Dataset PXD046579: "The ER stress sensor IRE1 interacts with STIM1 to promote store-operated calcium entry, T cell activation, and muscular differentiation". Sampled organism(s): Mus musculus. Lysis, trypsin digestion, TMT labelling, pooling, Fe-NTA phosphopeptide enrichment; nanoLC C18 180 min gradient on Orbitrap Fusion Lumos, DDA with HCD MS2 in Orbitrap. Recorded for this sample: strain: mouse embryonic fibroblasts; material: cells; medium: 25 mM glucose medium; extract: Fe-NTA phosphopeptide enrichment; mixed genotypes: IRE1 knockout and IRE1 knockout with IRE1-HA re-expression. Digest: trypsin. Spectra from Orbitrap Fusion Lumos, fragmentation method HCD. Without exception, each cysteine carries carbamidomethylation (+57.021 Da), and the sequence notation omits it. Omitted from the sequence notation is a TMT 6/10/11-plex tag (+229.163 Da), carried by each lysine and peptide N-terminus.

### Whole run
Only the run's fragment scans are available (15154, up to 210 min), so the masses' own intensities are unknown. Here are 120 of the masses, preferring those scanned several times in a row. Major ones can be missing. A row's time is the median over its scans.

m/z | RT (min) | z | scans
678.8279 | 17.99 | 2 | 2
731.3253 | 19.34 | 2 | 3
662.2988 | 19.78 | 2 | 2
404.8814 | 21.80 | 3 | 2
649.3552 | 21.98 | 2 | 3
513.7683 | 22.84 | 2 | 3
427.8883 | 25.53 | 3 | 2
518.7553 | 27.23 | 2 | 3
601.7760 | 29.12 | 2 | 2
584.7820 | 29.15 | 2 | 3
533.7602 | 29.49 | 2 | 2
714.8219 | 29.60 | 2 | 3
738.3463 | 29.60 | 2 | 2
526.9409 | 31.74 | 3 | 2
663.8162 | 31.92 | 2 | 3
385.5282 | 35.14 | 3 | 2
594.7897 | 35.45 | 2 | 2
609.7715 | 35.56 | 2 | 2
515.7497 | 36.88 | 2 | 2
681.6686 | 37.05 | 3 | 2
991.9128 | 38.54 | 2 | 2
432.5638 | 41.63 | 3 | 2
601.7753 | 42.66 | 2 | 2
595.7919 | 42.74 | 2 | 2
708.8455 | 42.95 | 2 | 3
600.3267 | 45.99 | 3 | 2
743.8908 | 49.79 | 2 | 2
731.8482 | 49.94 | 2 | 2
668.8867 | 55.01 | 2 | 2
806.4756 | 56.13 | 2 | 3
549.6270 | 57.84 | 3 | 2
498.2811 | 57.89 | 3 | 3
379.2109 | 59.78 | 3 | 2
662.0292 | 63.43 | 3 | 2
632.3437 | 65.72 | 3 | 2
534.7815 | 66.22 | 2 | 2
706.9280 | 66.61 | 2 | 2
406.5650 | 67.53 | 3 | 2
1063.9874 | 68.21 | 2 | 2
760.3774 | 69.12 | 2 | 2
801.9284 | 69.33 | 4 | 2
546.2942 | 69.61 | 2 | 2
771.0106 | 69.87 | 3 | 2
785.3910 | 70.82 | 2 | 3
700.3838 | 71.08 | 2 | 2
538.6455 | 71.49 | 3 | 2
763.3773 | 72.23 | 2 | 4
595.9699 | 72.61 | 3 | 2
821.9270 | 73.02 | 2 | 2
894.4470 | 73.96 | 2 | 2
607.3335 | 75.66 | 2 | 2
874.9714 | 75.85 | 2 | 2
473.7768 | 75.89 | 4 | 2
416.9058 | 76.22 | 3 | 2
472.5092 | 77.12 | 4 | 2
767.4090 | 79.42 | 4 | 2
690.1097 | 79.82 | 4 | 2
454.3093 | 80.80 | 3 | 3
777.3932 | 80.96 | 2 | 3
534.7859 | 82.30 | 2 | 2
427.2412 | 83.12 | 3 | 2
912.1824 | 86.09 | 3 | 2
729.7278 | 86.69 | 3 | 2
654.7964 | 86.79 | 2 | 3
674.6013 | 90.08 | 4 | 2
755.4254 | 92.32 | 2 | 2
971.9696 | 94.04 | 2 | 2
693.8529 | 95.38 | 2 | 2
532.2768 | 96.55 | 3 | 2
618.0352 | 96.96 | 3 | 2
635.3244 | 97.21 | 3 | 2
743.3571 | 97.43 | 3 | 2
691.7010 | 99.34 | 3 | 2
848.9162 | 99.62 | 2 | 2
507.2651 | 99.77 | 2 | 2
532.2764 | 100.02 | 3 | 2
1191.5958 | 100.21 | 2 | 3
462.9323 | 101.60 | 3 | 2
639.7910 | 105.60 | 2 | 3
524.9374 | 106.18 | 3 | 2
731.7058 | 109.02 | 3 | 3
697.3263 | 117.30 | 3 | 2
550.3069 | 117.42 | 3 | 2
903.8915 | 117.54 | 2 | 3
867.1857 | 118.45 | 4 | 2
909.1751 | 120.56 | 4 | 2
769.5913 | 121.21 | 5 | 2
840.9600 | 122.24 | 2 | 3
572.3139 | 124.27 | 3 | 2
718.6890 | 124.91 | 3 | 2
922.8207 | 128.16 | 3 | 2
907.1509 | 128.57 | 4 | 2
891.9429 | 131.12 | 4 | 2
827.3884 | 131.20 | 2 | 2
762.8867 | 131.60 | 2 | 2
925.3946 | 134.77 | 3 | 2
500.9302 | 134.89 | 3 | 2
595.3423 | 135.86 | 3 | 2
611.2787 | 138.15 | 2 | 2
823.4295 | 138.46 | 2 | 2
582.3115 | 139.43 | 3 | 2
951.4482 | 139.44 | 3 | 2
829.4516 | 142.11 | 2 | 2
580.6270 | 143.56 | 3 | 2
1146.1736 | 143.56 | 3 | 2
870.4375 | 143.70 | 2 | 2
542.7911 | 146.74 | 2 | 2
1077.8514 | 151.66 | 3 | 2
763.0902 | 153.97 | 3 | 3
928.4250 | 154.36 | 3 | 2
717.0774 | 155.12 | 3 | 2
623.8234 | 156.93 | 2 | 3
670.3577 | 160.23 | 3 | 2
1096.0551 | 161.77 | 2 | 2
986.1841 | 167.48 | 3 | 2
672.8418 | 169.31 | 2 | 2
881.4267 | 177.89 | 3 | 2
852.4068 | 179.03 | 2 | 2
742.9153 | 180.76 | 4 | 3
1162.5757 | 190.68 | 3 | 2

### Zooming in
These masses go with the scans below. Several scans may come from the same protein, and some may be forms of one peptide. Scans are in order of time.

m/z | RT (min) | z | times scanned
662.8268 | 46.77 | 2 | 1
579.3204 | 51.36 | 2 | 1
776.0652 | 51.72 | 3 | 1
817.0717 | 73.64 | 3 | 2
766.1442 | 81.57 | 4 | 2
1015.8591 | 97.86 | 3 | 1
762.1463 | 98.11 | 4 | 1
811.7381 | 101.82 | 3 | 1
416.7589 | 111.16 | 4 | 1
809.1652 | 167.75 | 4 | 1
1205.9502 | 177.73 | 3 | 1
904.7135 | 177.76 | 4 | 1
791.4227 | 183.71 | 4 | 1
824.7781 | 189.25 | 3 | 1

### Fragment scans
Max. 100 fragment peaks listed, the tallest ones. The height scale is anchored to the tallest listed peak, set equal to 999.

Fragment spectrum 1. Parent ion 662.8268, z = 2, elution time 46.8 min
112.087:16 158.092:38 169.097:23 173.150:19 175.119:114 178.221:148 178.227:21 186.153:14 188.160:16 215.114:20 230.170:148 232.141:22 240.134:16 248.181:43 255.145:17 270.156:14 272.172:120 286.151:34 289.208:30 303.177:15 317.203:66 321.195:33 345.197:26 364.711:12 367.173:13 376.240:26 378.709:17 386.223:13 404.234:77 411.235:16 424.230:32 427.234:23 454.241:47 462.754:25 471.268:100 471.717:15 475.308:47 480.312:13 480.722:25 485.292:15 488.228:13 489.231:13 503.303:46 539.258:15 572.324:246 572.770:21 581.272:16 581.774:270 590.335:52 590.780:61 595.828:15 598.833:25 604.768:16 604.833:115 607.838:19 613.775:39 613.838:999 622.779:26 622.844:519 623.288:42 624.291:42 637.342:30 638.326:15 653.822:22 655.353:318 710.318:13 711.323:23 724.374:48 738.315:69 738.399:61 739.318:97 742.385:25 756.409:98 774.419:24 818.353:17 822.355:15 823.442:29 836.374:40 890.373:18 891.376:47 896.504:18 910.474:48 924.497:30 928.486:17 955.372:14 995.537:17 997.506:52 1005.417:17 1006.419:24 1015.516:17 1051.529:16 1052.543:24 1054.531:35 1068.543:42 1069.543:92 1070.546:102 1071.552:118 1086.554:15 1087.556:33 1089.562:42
Assigned peaks:
175.119,y1
232.141,y2
303.177,y3
471.268,y5
655.353,y7
822.355,y8
317.203,b1
404.234,b2
503.303,b3
158.092,y1-NH3
215.114,y2-NH3
286.151,y3-NH3
454.241,y5-NH3
637.342,y7-H2O
638.326,y7-NH3
724.374,y8-H3PO4
823.442,y9-H3PO4
910.474,y10-H3PO4
386.223,b2-H2O
485.292,b3-H2O
572.324,b4-H3PO4
756.409,b6-H3PO4
836.374,b6-H2O
924.497,b8-H3PO4
995.537,b9-H3PO4
289.208,a1
376.240,a2
475.308,a3
613.838,prec-H3PO4++
653.822,prec-H2O++
169.097,internal-PA
240.134,internal-PAA
112.087,immonium R-NH3
230.170,intact tag
Best hit: SSVS(ph)PSPAAGR - 98%

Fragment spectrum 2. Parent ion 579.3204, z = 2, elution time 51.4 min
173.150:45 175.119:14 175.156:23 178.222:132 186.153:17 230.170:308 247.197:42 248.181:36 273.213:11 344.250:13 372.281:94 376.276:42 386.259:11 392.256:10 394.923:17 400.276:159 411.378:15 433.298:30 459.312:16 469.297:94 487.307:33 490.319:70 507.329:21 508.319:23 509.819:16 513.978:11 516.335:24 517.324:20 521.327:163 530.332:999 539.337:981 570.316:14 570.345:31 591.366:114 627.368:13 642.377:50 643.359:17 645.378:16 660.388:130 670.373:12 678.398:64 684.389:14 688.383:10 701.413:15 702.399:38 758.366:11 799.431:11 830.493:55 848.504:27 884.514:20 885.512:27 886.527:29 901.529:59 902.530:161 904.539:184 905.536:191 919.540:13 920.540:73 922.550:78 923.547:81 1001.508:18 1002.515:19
Assigned peaks:
376.276,y1
433.298,y2
490.319,y3
591.366,y4
758.366,y5
400.276,b2
660.388,y5-H3PO4
469.297,b3-H3PO4
570.345,b4-H3PO4
627.368,b5-H3PO4
684.389,b6-H3PO4
372.281,a2
530.332,prec-H3PO4++
570.316,prec-H2O++
230.170,intact tag
Best hit: LGS(ph)TGGK - 90%; else LGST(ph)GGK - 10%

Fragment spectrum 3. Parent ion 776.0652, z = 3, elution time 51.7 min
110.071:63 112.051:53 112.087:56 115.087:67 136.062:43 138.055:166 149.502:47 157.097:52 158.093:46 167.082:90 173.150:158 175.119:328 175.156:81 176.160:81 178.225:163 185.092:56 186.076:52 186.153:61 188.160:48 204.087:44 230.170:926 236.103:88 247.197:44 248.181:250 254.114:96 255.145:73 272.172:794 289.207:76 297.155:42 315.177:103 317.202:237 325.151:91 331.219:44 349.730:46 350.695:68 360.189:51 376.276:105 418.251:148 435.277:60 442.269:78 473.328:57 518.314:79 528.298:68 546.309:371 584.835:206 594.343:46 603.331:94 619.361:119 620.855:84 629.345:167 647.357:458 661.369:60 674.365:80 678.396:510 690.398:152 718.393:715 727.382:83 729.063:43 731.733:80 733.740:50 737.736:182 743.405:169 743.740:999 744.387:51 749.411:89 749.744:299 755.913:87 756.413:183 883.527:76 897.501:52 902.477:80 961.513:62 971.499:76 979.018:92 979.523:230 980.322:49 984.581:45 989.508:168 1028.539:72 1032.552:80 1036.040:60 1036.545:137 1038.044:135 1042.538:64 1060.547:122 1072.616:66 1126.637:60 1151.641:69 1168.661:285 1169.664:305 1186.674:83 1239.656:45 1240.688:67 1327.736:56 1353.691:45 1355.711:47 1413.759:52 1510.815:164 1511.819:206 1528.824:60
Assigned peaks:
175.119,y1
272.172,y2
317.202,b1
418.251,b2
546.309,b3
647.357,b4
718.393,b5
902.477,b7
989.508,b8
1060.547,b9
158.093,y1-NH3
255.145,y2-NH3
349.730,y4-H3PO4++
883.527,y6-H3PO4
442.269,y6-H3PO4++
984.581,y7-H3PO4
1168.661,y9-H3PO4
584.835,y9-H3PO4++
1413.759,y12-H3PO4
1510.815,y13-H3PO4
755.913,y13-H3PO4++
528.298,b3-H2O
629.345,b4-H2O
971.499,b8-H2O
1042.538,b9-H2O
979.018,b16-H3PO4++
289.207,a1
518.314,a3
619.361,a4
690.398,a5
961.513,a8
1032.552,a9
743.405,prec-H3PO4+++
112.087,immonium R-NH3
230.170,intact tag
1169.664,y9-H3PO4 13C
1511.819,y13-H3PO4 13C
Best hit: STQTAPSSAPSTGQKS(ph)PR - 99%

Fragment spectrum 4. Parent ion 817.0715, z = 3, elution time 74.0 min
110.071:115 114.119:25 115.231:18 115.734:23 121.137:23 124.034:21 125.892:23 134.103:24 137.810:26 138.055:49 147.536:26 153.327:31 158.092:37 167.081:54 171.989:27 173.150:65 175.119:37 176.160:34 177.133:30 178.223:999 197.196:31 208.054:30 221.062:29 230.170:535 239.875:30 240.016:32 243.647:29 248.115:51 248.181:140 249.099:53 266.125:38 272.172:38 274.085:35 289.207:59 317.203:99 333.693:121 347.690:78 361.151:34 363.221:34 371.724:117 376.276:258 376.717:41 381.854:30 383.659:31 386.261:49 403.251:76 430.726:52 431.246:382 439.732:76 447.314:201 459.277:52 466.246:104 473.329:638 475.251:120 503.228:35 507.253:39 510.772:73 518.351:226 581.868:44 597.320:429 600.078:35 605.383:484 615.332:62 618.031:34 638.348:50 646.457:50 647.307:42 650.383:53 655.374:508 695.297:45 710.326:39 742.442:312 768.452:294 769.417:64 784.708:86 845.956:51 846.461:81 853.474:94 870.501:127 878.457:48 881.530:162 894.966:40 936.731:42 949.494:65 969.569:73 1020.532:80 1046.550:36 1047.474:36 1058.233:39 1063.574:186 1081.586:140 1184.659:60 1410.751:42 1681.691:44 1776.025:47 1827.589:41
Assigned peaks:
376.276,y1
447.314,y2
518.351,y3
605.383,y4
742.442,y5
371.724,y5++
870.501,y6
969.569,y7
1184.659,y10
317.203,b1
431.246,b2
695.297,b4
1047.474,b8
853.474,y6-NH3
597.320,b4-H3PO4
878.457,b7-H3PO4
949.494,b8-H3PO4
1020.532,b9-H3PO4
289.207,a1
403.251,a2
110.071,immonium H
230.170,intact tag
Best hit: SNPS(ph)PPSAAM(ox)GSAVQHSAAK - 95%

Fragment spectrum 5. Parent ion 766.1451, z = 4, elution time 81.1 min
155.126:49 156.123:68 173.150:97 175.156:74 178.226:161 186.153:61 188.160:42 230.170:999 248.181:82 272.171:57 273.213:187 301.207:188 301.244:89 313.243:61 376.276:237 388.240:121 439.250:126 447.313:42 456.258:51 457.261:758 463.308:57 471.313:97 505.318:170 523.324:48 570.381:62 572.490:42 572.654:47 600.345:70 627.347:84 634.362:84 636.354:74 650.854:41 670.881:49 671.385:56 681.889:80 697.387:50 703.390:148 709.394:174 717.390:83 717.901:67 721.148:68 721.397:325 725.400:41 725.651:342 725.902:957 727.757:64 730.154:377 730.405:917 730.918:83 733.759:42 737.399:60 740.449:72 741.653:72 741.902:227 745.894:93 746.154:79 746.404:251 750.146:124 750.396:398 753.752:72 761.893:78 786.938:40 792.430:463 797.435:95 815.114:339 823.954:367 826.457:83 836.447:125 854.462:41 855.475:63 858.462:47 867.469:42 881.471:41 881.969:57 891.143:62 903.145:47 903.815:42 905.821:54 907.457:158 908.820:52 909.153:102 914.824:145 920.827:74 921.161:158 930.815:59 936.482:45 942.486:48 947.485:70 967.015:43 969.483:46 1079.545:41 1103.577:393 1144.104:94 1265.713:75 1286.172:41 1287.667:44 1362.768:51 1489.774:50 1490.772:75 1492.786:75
Assigned peaks:
376.276,y1
505.318,y2
634.362,y3
721.397,y4
792.430,y5
907.457,y6
1103.577,y8
730.918,y9++
823.954,y11++
881.471,y12++
836.447,y17+++
301.207,b1
388.240,b2
457.261,b3-H3PO4
273.213,a1
741.653,prec-H3PO4++++
750.146,prec-CH4SO++++
761.893,prec-NH3++++
746.404,internal-PSGKM(ox)
230.170,intact tag
741.902,prec-H3PO4++++ 13C
750.396,prec-CH4SO++++ 13C
881.969,y12++ 13C
Best hit: ASS(ph)PSGKM(ox)DGEKPVDASEEK - 95%

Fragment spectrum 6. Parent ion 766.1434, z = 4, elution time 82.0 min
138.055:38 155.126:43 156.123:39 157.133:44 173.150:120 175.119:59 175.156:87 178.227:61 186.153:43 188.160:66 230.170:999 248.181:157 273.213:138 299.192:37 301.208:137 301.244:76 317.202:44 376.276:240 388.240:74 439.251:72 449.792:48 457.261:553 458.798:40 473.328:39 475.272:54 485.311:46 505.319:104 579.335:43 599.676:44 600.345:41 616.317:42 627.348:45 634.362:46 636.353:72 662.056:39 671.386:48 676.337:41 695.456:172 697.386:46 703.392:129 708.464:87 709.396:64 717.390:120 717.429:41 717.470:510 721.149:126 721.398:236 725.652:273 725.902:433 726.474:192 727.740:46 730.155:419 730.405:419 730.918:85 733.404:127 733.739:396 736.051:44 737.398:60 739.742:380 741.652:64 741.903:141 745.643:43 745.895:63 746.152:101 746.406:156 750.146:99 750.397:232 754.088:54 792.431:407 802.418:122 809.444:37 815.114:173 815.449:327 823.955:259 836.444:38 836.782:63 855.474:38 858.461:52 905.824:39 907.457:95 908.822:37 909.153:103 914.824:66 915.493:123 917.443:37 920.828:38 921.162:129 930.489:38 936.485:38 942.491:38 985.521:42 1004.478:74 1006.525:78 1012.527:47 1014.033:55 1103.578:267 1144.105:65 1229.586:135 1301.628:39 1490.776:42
Same precursor as scan 5. A modification may sit on another residue here, which would move the fragments between the two sites. The peaks in common include that scan's y2, y3, y4, y5, y6, y8, y9++ and y11++.
Assigned peaks:
376.276,y1
505.319,y2
634.362,y3
721.398,y4
792.431,y5
907.457,y6
1006.525,y7
1103.578,y8
730.918,y9++
823.955,y11++
301.208,b1
388.240,b2
475.272,b3
815.449,y11-NH3++
457.261,b3-H2O
273.213,a1
741.652,prec-H3PO4++++
750.146,prec-CH4SO++++
230.170,intact tag
741.903,prec-H3PO4++++ 13C
750.397,prec-CH4SO++++ 13C
Best hit: ASSPS(ph)GKM(ox)DGEKPVDASEEK - 65%; else ASS(ph)PSGKM(ox)DGEKPVDASEEK - 35%

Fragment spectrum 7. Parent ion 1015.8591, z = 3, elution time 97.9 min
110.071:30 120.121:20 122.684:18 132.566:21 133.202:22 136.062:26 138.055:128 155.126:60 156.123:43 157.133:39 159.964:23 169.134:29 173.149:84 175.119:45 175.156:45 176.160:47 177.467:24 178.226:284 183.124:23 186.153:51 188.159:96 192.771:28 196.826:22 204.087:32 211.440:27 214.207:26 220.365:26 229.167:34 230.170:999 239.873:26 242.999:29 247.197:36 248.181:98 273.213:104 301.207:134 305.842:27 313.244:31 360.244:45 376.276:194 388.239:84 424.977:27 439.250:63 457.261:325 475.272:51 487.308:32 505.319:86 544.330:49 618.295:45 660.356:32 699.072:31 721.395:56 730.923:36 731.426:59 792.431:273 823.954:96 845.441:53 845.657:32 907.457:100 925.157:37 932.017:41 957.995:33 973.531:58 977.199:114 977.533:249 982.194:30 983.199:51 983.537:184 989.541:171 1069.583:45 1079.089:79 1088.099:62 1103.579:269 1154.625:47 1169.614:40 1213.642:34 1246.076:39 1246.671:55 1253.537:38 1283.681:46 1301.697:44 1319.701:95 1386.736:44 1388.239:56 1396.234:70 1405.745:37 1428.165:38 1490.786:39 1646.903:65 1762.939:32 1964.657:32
Relative to scan 5, the neutral mass is about 16.00 Da lighter. Recurring here: that scan's y1, y2, y4, y5, y6, y8, y9++ and y11++.
Assigned peaks:
376.276,y1
505.319,y2
721.395,y4
792.431,y5
907.457,y6
1103.579,y8
730.923,y9++
1646.903,y11
823.954,y11++
301.207,b1
388.239,b2
475.272,b3
487.308,y2-H2O
457.261,b3-H2O
1301.697,b9-H3PO4
273.213,a1
360.244,a2
983.199,prec-H3PO4+++
544.330,internal-GEK
230.170,intact tag
731.426,y9++ 13C
Best hit: ASSPS(ph)GKMDGEKPVDASEEK - 75%; else ASS(ph)PSGKMDGEKPVDASEEK - 20%

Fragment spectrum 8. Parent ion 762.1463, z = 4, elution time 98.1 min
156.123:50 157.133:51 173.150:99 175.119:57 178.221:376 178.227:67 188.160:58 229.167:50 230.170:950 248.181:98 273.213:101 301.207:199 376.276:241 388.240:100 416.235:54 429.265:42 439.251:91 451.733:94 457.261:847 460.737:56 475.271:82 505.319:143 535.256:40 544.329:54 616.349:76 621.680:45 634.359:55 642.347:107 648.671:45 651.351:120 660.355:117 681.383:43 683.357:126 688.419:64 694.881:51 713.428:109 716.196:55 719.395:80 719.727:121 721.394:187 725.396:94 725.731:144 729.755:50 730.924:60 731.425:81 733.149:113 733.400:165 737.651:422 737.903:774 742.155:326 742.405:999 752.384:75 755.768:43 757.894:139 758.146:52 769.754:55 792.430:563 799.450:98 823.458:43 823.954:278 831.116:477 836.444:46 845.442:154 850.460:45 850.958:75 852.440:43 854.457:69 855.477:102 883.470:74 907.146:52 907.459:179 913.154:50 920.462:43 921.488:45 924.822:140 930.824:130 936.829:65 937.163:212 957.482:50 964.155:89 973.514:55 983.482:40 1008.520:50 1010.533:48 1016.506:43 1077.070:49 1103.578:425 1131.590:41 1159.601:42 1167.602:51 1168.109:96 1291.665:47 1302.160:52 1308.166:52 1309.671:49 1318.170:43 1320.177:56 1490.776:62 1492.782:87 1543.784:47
Against scan 5, the neutral mass is about 16.00 Da lighter. The peaks in common include scan 5's y2, y3, y4, y5, y6, y8, y9++ and y11++.
Assigned peaks:
376.276,y1
505.319,y2
634.359,y3
721.394,y4
792.430,y5
907.459,y6
1103.578,y8
730.924,y9++
823.954,y11++
769.754,y15+++
301.207,b1
388.240,b2
475.271,b3
616.349,y3-H2O
457.261,b3-H2O
651.351,b9-H3PO4++
273.213,a1
737.651,prec-H3PO4++++
757.894,prec-NH3++++
544.329,internal-GEK
230.170,intact tag
731.425,y9++ 13C
737.903,prec-H3PO4++++ 13C
758.146,prec-NH3++++ 13C
Best hit: ASSPS(ph)GKMDGEKPVDASEEK - 50%; else ASS(ph)PSGKMDGEKPVDASEEK - 50%

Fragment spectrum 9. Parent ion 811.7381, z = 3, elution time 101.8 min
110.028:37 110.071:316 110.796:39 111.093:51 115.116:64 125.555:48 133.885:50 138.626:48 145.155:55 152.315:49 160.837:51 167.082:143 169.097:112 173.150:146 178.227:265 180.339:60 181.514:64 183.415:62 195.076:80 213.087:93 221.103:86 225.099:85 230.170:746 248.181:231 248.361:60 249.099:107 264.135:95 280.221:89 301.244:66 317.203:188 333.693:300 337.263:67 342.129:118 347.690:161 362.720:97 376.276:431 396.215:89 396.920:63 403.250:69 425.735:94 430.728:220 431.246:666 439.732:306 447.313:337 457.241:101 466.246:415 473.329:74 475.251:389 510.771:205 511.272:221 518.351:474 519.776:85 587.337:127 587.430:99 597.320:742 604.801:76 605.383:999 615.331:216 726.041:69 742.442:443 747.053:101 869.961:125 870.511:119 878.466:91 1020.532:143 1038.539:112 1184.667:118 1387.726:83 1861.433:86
Compared with scan 4, the neutral mass is about 16.00 Da lighter. Recurring here: that scan's b1, b2, y1, y2, y3, y4, y5 and y10.
Assigned peaks:
376.276,y1
447.313,y2
518.351,y3
605.383,y4
742.442,y5
1184.667,y10
869.961,y16++
317.203,b1
431.246,b2
362.720,y5-H2O++
511.272,b3-NH3
597.320,b4-H3PO4
878.466,b7-H3PO4
1020.532,b9-H3PO4
403.250,a2
225.099,internal-HS
110.071,immonium H
230.170,intact tag
Best hit: SNPS(ph)PPSAAMGSAVQHSAAK - 90%; else SNPSPPS(ph)AAMGSAVQHSAAK - 5%

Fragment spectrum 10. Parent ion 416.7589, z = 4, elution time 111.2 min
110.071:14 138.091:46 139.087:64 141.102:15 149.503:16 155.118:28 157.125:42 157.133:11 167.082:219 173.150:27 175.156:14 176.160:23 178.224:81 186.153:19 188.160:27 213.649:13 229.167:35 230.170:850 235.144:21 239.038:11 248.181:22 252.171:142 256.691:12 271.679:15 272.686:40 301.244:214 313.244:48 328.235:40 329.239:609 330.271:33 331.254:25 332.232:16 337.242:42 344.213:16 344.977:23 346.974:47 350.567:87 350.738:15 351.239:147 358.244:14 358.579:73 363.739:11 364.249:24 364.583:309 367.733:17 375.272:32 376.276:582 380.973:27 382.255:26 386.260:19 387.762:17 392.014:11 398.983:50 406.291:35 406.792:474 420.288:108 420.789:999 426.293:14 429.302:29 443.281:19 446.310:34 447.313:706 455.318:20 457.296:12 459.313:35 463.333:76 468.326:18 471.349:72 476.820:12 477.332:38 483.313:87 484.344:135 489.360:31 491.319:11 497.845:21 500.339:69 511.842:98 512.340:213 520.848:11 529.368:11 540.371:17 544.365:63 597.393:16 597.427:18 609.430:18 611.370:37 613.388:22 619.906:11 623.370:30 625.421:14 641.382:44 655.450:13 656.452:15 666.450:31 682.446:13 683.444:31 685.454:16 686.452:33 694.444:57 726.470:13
Assigned peaks:
376.276,y1
447.313,y2
544.365,y3
272.686,y3++
329.239,b1
426.293,b2
483.313,b3
420.789,b4++
477.332,b5++
429.302,y2-H2O
613.388,y4-H3PO4
726.470,y5-H3PO4
363.739,y5-H3PO4++
468.326,b5-H2O++
511.842,b6-H3PO4++
301.244,a1
455.318,a3
471.349,internal-KL
512.340,internal-PGK
625.421,internal-PGKL
230.170,intact tag
Best hit: VPGKLS(ph)PAK - 99%

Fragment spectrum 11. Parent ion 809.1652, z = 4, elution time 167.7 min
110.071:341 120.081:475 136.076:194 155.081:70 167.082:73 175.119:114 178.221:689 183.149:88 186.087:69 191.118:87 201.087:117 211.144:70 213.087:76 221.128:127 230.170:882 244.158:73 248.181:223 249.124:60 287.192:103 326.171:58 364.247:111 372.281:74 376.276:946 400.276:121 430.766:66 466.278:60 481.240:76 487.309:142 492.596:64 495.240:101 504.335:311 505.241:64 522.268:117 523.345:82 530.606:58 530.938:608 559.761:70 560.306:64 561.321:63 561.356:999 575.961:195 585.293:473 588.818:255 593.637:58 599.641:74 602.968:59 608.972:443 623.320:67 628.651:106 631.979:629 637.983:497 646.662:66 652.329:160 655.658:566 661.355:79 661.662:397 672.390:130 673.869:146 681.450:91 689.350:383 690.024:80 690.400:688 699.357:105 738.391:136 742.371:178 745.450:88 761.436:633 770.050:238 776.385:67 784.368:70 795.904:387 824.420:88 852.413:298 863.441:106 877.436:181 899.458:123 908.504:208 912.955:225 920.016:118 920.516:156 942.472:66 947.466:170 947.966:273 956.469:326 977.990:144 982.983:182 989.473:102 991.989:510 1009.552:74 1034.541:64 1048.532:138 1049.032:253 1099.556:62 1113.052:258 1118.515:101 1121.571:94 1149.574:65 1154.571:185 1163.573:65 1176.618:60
Assigned peaks:
376.276,y1
504.335,y2
561.356,y3
690.400,y4
761.436,y5
908.504,y6
1009.552,y7
287.192,b1
400.276,b2
560.306,b3
689.350,b4
852.413,b5
989.473,b6
495.240,b6++
1118.515,b7
559.761,b7++
738.391,b8++
492.596,b8+++
795.904,b9++
530.938,b9+++
877.436,b10++
585.293,b10+++
912.955,b11++
608.972,b11+++
956.469,b12++
637.983,b12+++
991.989,b13++
661.662,b13+++
1048.532,b14++
699.357,b14+++
1113.052,b15++
742.371,b15+++
1163.573,b16++
487.309,y2-NH3
244.158,y2-NH3++
672.390,y4-H2O
1121.571,y8-NH3
947.466,b12-H2O++
947.966,b12-NH3++
982.983,b13-H2O++
1154.571,b16-H2O++
372.281,a2
661.355,a4
824.420,a5
186.087,internal-GQ
201.087,internal-AE
221.128,internal-TF-CO
249.124,internal-TF
110.071,immonium H
120.081,immonium F
136.076,immonium Y
230.170,intact tag
1049.032,b14++ 13C
Best hit: GICEYHEKDYASALETFAEGQK - 99%

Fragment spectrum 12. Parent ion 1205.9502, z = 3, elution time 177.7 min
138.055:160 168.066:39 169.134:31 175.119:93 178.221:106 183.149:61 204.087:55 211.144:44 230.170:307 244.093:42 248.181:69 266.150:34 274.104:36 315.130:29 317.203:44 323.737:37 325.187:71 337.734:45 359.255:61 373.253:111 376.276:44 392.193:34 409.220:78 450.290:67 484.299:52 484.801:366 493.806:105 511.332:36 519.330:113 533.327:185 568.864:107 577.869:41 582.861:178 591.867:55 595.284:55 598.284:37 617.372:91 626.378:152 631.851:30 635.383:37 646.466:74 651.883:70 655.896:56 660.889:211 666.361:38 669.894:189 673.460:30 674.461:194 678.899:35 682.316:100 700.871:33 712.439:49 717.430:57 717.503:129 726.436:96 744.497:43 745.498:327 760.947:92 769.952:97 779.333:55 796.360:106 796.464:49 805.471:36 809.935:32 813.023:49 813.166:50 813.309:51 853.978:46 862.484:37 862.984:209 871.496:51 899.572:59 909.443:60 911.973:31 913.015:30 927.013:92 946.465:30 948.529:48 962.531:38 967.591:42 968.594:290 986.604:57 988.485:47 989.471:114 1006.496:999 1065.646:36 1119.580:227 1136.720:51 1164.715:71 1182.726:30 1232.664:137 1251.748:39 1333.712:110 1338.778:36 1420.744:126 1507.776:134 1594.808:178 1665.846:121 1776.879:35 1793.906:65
Assigned peaks:
175.119,y1
409.220,y3
595.284,y5
682.316,y6
796.360,y7
909.443,y8
1006.496,y9
1119.580,y10
1232.664,y11
1333.712,y12
1420.744,y13
1507.776,y14
1594.808,y15
1665.846,y16
1793.906,y17
317.203,b1
674.461,b2
337.734,b2++
745.498,b3
373.253,b3++
899.572,b5
450.290,b5++
631.851,b8++
911.973,b14++
392.193,y3-NH3
779.333,y7-NH3
988.485,y9-H2O
989.471,y9-NH3
1776.879,y17-NH3
946.465,y18-NH3++
968.594,b6-H3PO4
484.801,b6-H3PO4++
1065.646,b7-H3PO4
533.327,b7-H3PO4++
1164.715,b8-H3PO4
582.861,b8-H3PO4++
1251.748,b9-H3PO4
626.378,b9-H3PO4++
666.361,b9-H2O++
1338.778,b10-H3PO4
669.894,b10-H3PO4++
726.436,b11-H3PO4++
769.952,b12-H3PO4++
809.935,b12-H2O++
805.471,b13-H3PO4++
862.984,b14-H3PO4++
927.013,b15-H3PO4++
962.531,b16-H3PO4++
646.466,a2
717.503,a3
183.149,internal-LP-CO
211.144,internal-LP
244.093,internal-DQ
274.104,internal-SAD
315.130,internal-ADQ
325.187,internal-PLN
598.284,internal-PLNSGE
230.170,intact tag
Best hit: SKAPGS(ph)PVSSLSADQASSSTLLPLNSGEFSR - 65%; else SKAPGSPVS(ph)SLSADQASSSTLLPLNSGEFSR - 25%; else SKAPGSPVSS(ph)LSADQASSSTLLPLNSGEFSR - 10%

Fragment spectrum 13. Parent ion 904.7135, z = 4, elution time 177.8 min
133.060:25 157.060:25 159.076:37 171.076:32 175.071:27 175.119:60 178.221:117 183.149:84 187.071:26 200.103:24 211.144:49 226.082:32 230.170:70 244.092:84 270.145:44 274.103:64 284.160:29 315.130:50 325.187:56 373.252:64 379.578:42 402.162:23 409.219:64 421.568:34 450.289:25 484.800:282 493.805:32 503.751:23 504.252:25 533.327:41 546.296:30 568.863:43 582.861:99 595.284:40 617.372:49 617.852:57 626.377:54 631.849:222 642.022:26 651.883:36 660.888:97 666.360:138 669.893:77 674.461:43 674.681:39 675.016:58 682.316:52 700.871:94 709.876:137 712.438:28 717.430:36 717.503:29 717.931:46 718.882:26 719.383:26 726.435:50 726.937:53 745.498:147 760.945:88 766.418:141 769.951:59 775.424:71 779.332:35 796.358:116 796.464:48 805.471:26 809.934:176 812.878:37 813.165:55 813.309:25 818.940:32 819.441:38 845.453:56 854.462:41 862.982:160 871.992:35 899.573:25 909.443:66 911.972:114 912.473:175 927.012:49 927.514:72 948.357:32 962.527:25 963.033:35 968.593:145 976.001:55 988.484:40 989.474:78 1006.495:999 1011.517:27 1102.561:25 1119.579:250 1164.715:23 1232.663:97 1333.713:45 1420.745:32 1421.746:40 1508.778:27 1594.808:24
Assigned peaks:
175.119,y1
409.219,y3
595.284,y5
682.316,y6
796.358,y7
909.443,y8
1006.495,y9
503.751,y9++
1119.579,y10
1232.663,y11
1333.713,y12
1420.745,y13
1594.808,y15
674.461,b2
745.498,b3
373.252,b3++
899.573,b5
450.289,b5++
631.849,b8++
718.882,b10++
775.424,b11++
818.940,b12++
854.462,b13++
911.972,b14++
976.001,b15++
1011.517,b16++
779.332,y7-NH3
988.484,y9-H2O
989.474,y9-NH3
1102.561,y10-NH3
968.593,b6-H3PO4
484.800,b6-H3PO4++
533.327,b7-H3PO4++
1164.715,b8-H3PO4
582.861,b8-H3PO4++
626.377,b9-H3PO4++
666.360,b9-H2O++
669.893,b10-H3PO4++
709.876,b10-H2O++
726.435,b11-H3PO4++
766.418,b11-H2O++
769.951,b12-H3PO4++
809.934,b12-H2O++
805.471,b13-H3PO4++
845.453,b13-H2O++
862.982,b14-H3PO4++
927.012,b15-H3PO4++
962.527,b16-H3PO4++
717.503,a3
157.060,internal-SS-H2O
159.076,internal-SA
175.071,internal-SS
183.149,internal-LP-CO
187.071,internal-AD
200.103,internal-QA
211.144,internal-LP
244.092,internal-DQ
274.103,internal-SAD
284.160,internal-PVS
315.130,internal-ADQ
325.187,internal-PLN
402.162,internal-SADQ
230.170,intact tag
504.252,y9++ 13C
719.383,b10++ 13C
726.937,b11-H3PO4++ 13C
819.441,b12++ 13C
912.473,b14++ 13C
927.514,b15-H3PO4++ 13C
963.033,b16-H3PO4++ 13C
1421.746,y13 13C
Best hit: SKAPGS(ph)PVSSLSADQASSSTLLPLNSGEFSR - 99%

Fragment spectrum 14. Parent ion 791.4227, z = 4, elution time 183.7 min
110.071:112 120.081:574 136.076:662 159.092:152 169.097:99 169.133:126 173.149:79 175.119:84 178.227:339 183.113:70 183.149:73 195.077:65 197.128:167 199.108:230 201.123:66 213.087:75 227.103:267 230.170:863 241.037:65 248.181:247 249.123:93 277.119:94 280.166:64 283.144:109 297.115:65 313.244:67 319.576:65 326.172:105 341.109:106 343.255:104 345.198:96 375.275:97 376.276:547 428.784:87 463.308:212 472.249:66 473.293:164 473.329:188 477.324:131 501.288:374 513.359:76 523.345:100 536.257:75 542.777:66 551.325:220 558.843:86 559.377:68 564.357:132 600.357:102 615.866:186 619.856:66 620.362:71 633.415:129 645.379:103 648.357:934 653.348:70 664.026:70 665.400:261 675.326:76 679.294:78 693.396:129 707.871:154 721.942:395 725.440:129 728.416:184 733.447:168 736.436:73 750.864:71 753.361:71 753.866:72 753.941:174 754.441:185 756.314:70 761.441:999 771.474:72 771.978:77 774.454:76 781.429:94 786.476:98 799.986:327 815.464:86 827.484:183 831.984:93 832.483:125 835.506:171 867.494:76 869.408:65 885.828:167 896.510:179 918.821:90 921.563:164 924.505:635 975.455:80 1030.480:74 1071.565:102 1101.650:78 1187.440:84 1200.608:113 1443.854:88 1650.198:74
Assigned peaks:
376.276,y1
753.941,y9++
831.984,y11++
345.198,b1
501.288,b3
648.357,b4
761.441,b5
924.505,b6
1071.565,b7
1200.608,b8
645.379,y4-CH4SO
721.942,y9-CH4SO++
799.986,y11-CH4SO++
473.293,a3
620.362,a4
733.447,a5
896.510,a6
120.081,immonium F
136.076,immonium Y
230.170,intact tag
754.441,y9++ 13C
832.483,y11++ 13C
Best hit: DGVFLYFEDNAGVIVNNKGEM(ox)K - 99%

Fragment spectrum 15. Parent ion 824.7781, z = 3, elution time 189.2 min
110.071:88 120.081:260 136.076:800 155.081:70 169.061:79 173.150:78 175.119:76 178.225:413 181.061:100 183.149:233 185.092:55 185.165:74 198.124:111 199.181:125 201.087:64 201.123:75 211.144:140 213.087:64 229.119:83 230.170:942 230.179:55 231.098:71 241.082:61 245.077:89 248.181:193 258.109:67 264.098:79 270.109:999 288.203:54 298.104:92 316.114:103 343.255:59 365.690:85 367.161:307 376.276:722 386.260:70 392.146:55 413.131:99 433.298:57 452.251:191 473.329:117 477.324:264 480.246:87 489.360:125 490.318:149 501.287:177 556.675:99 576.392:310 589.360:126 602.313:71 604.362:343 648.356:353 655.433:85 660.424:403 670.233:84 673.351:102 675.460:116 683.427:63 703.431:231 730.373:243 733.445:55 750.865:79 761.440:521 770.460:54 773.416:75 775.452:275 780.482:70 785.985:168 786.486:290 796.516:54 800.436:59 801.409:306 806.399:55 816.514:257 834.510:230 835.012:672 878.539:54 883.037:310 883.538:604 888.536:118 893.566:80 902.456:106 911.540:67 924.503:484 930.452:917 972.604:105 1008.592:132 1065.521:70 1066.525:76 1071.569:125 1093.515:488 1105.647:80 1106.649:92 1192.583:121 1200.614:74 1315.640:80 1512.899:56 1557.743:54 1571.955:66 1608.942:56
Compared with scan 14, this peptide measures about 690.35 Da lighter. Recurring here: that scan's b3, b4, b5, b6, b7, b8 and y1.
Assigned peaks:
376.276,y1
490.318,y2
604.362,y3
703.431,y4
816.514,y5
972.604,y7
501.287,b3
648.356,b4
761.440,b5
924.503,b6
1071.569,b7
1200.614,b8
1315.640,b9
1557.743,b12
733.445,a5
392.146,internal-FED
120.081,immonium F
136.076,immonium Y
230.170,intact tag
Best hit: DGVFLYFEDNAGVIVNNK - 99%

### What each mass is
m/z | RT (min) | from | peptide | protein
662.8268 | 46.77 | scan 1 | SSVS(ph)PSPAAGR | Nup214
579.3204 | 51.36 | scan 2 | LGS(ph)TGGK (site uncertain) | Nup214 (or a close relative)
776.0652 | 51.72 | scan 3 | STQTAPSSAPSTGQKS(ph)PR | Nup214
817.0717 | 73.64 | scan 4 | SNPS(ph)PPSAAM(ox)GSAVQHSAAK | Nup214
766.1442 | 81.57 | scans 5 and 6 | ASS(ph)PSGKM(ox)DGEKPVDASEEK | Tars1
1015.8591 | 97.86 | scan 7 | ASSPS(ph)GKMDGEKPVDASEEK (site uncertain) | Tars1
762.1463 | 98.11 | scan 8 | ASSPS(ph)GKMDGEKPVDASEEK (site uncertain) | Tars1
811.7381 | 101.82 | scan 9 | SNPS(ph)PPSAAMGSAVQHSAAK (site uncertain) | Nup214
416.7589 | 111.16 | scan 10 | VPGKLS(ph)PAK | Nup214
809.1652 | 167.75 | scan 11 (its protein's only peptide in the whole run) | GICEYHEKDYASALETFAEGQK | Sugt1 (rests on one peptide)
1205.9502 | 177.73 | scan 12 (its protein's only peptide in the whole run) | SKAPGS(ph)PVSSLSADQASSSTLLPLNSGEFSR (site uncertain) | Aspscr1 (rests on one peptide)
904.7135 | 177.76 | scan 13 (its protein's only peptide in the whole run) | SKAPGS(ph)PVSSLSADQASSSTLLPLNSGEFSR | Aspscr1 (rests on one peptide)
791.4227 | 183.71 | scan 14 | DGVFLYFEDNAGVIVNNKGEM(ox)K | Rpl23
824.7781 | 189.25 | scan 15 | DGVFLYFEDNAGVIVNNK | Rpl23

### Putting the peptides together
- Scans 1, 2, 3, 4, 9 and 10: 5 peptides of Nuclear pore complex protein Nup214 (Nup214, Q80U93). These scans cover residues 634-662, 925-933, 1136-1155 and 1999-2005 of its 2085 residues. 1 of the peptides could also come from a close relative.
- Scans 14 and 15: 2 peptides of Large ribosomal subunit protein uL14 (Rpl23, P62830). These scans cover residues 92-113 of its 140 residues.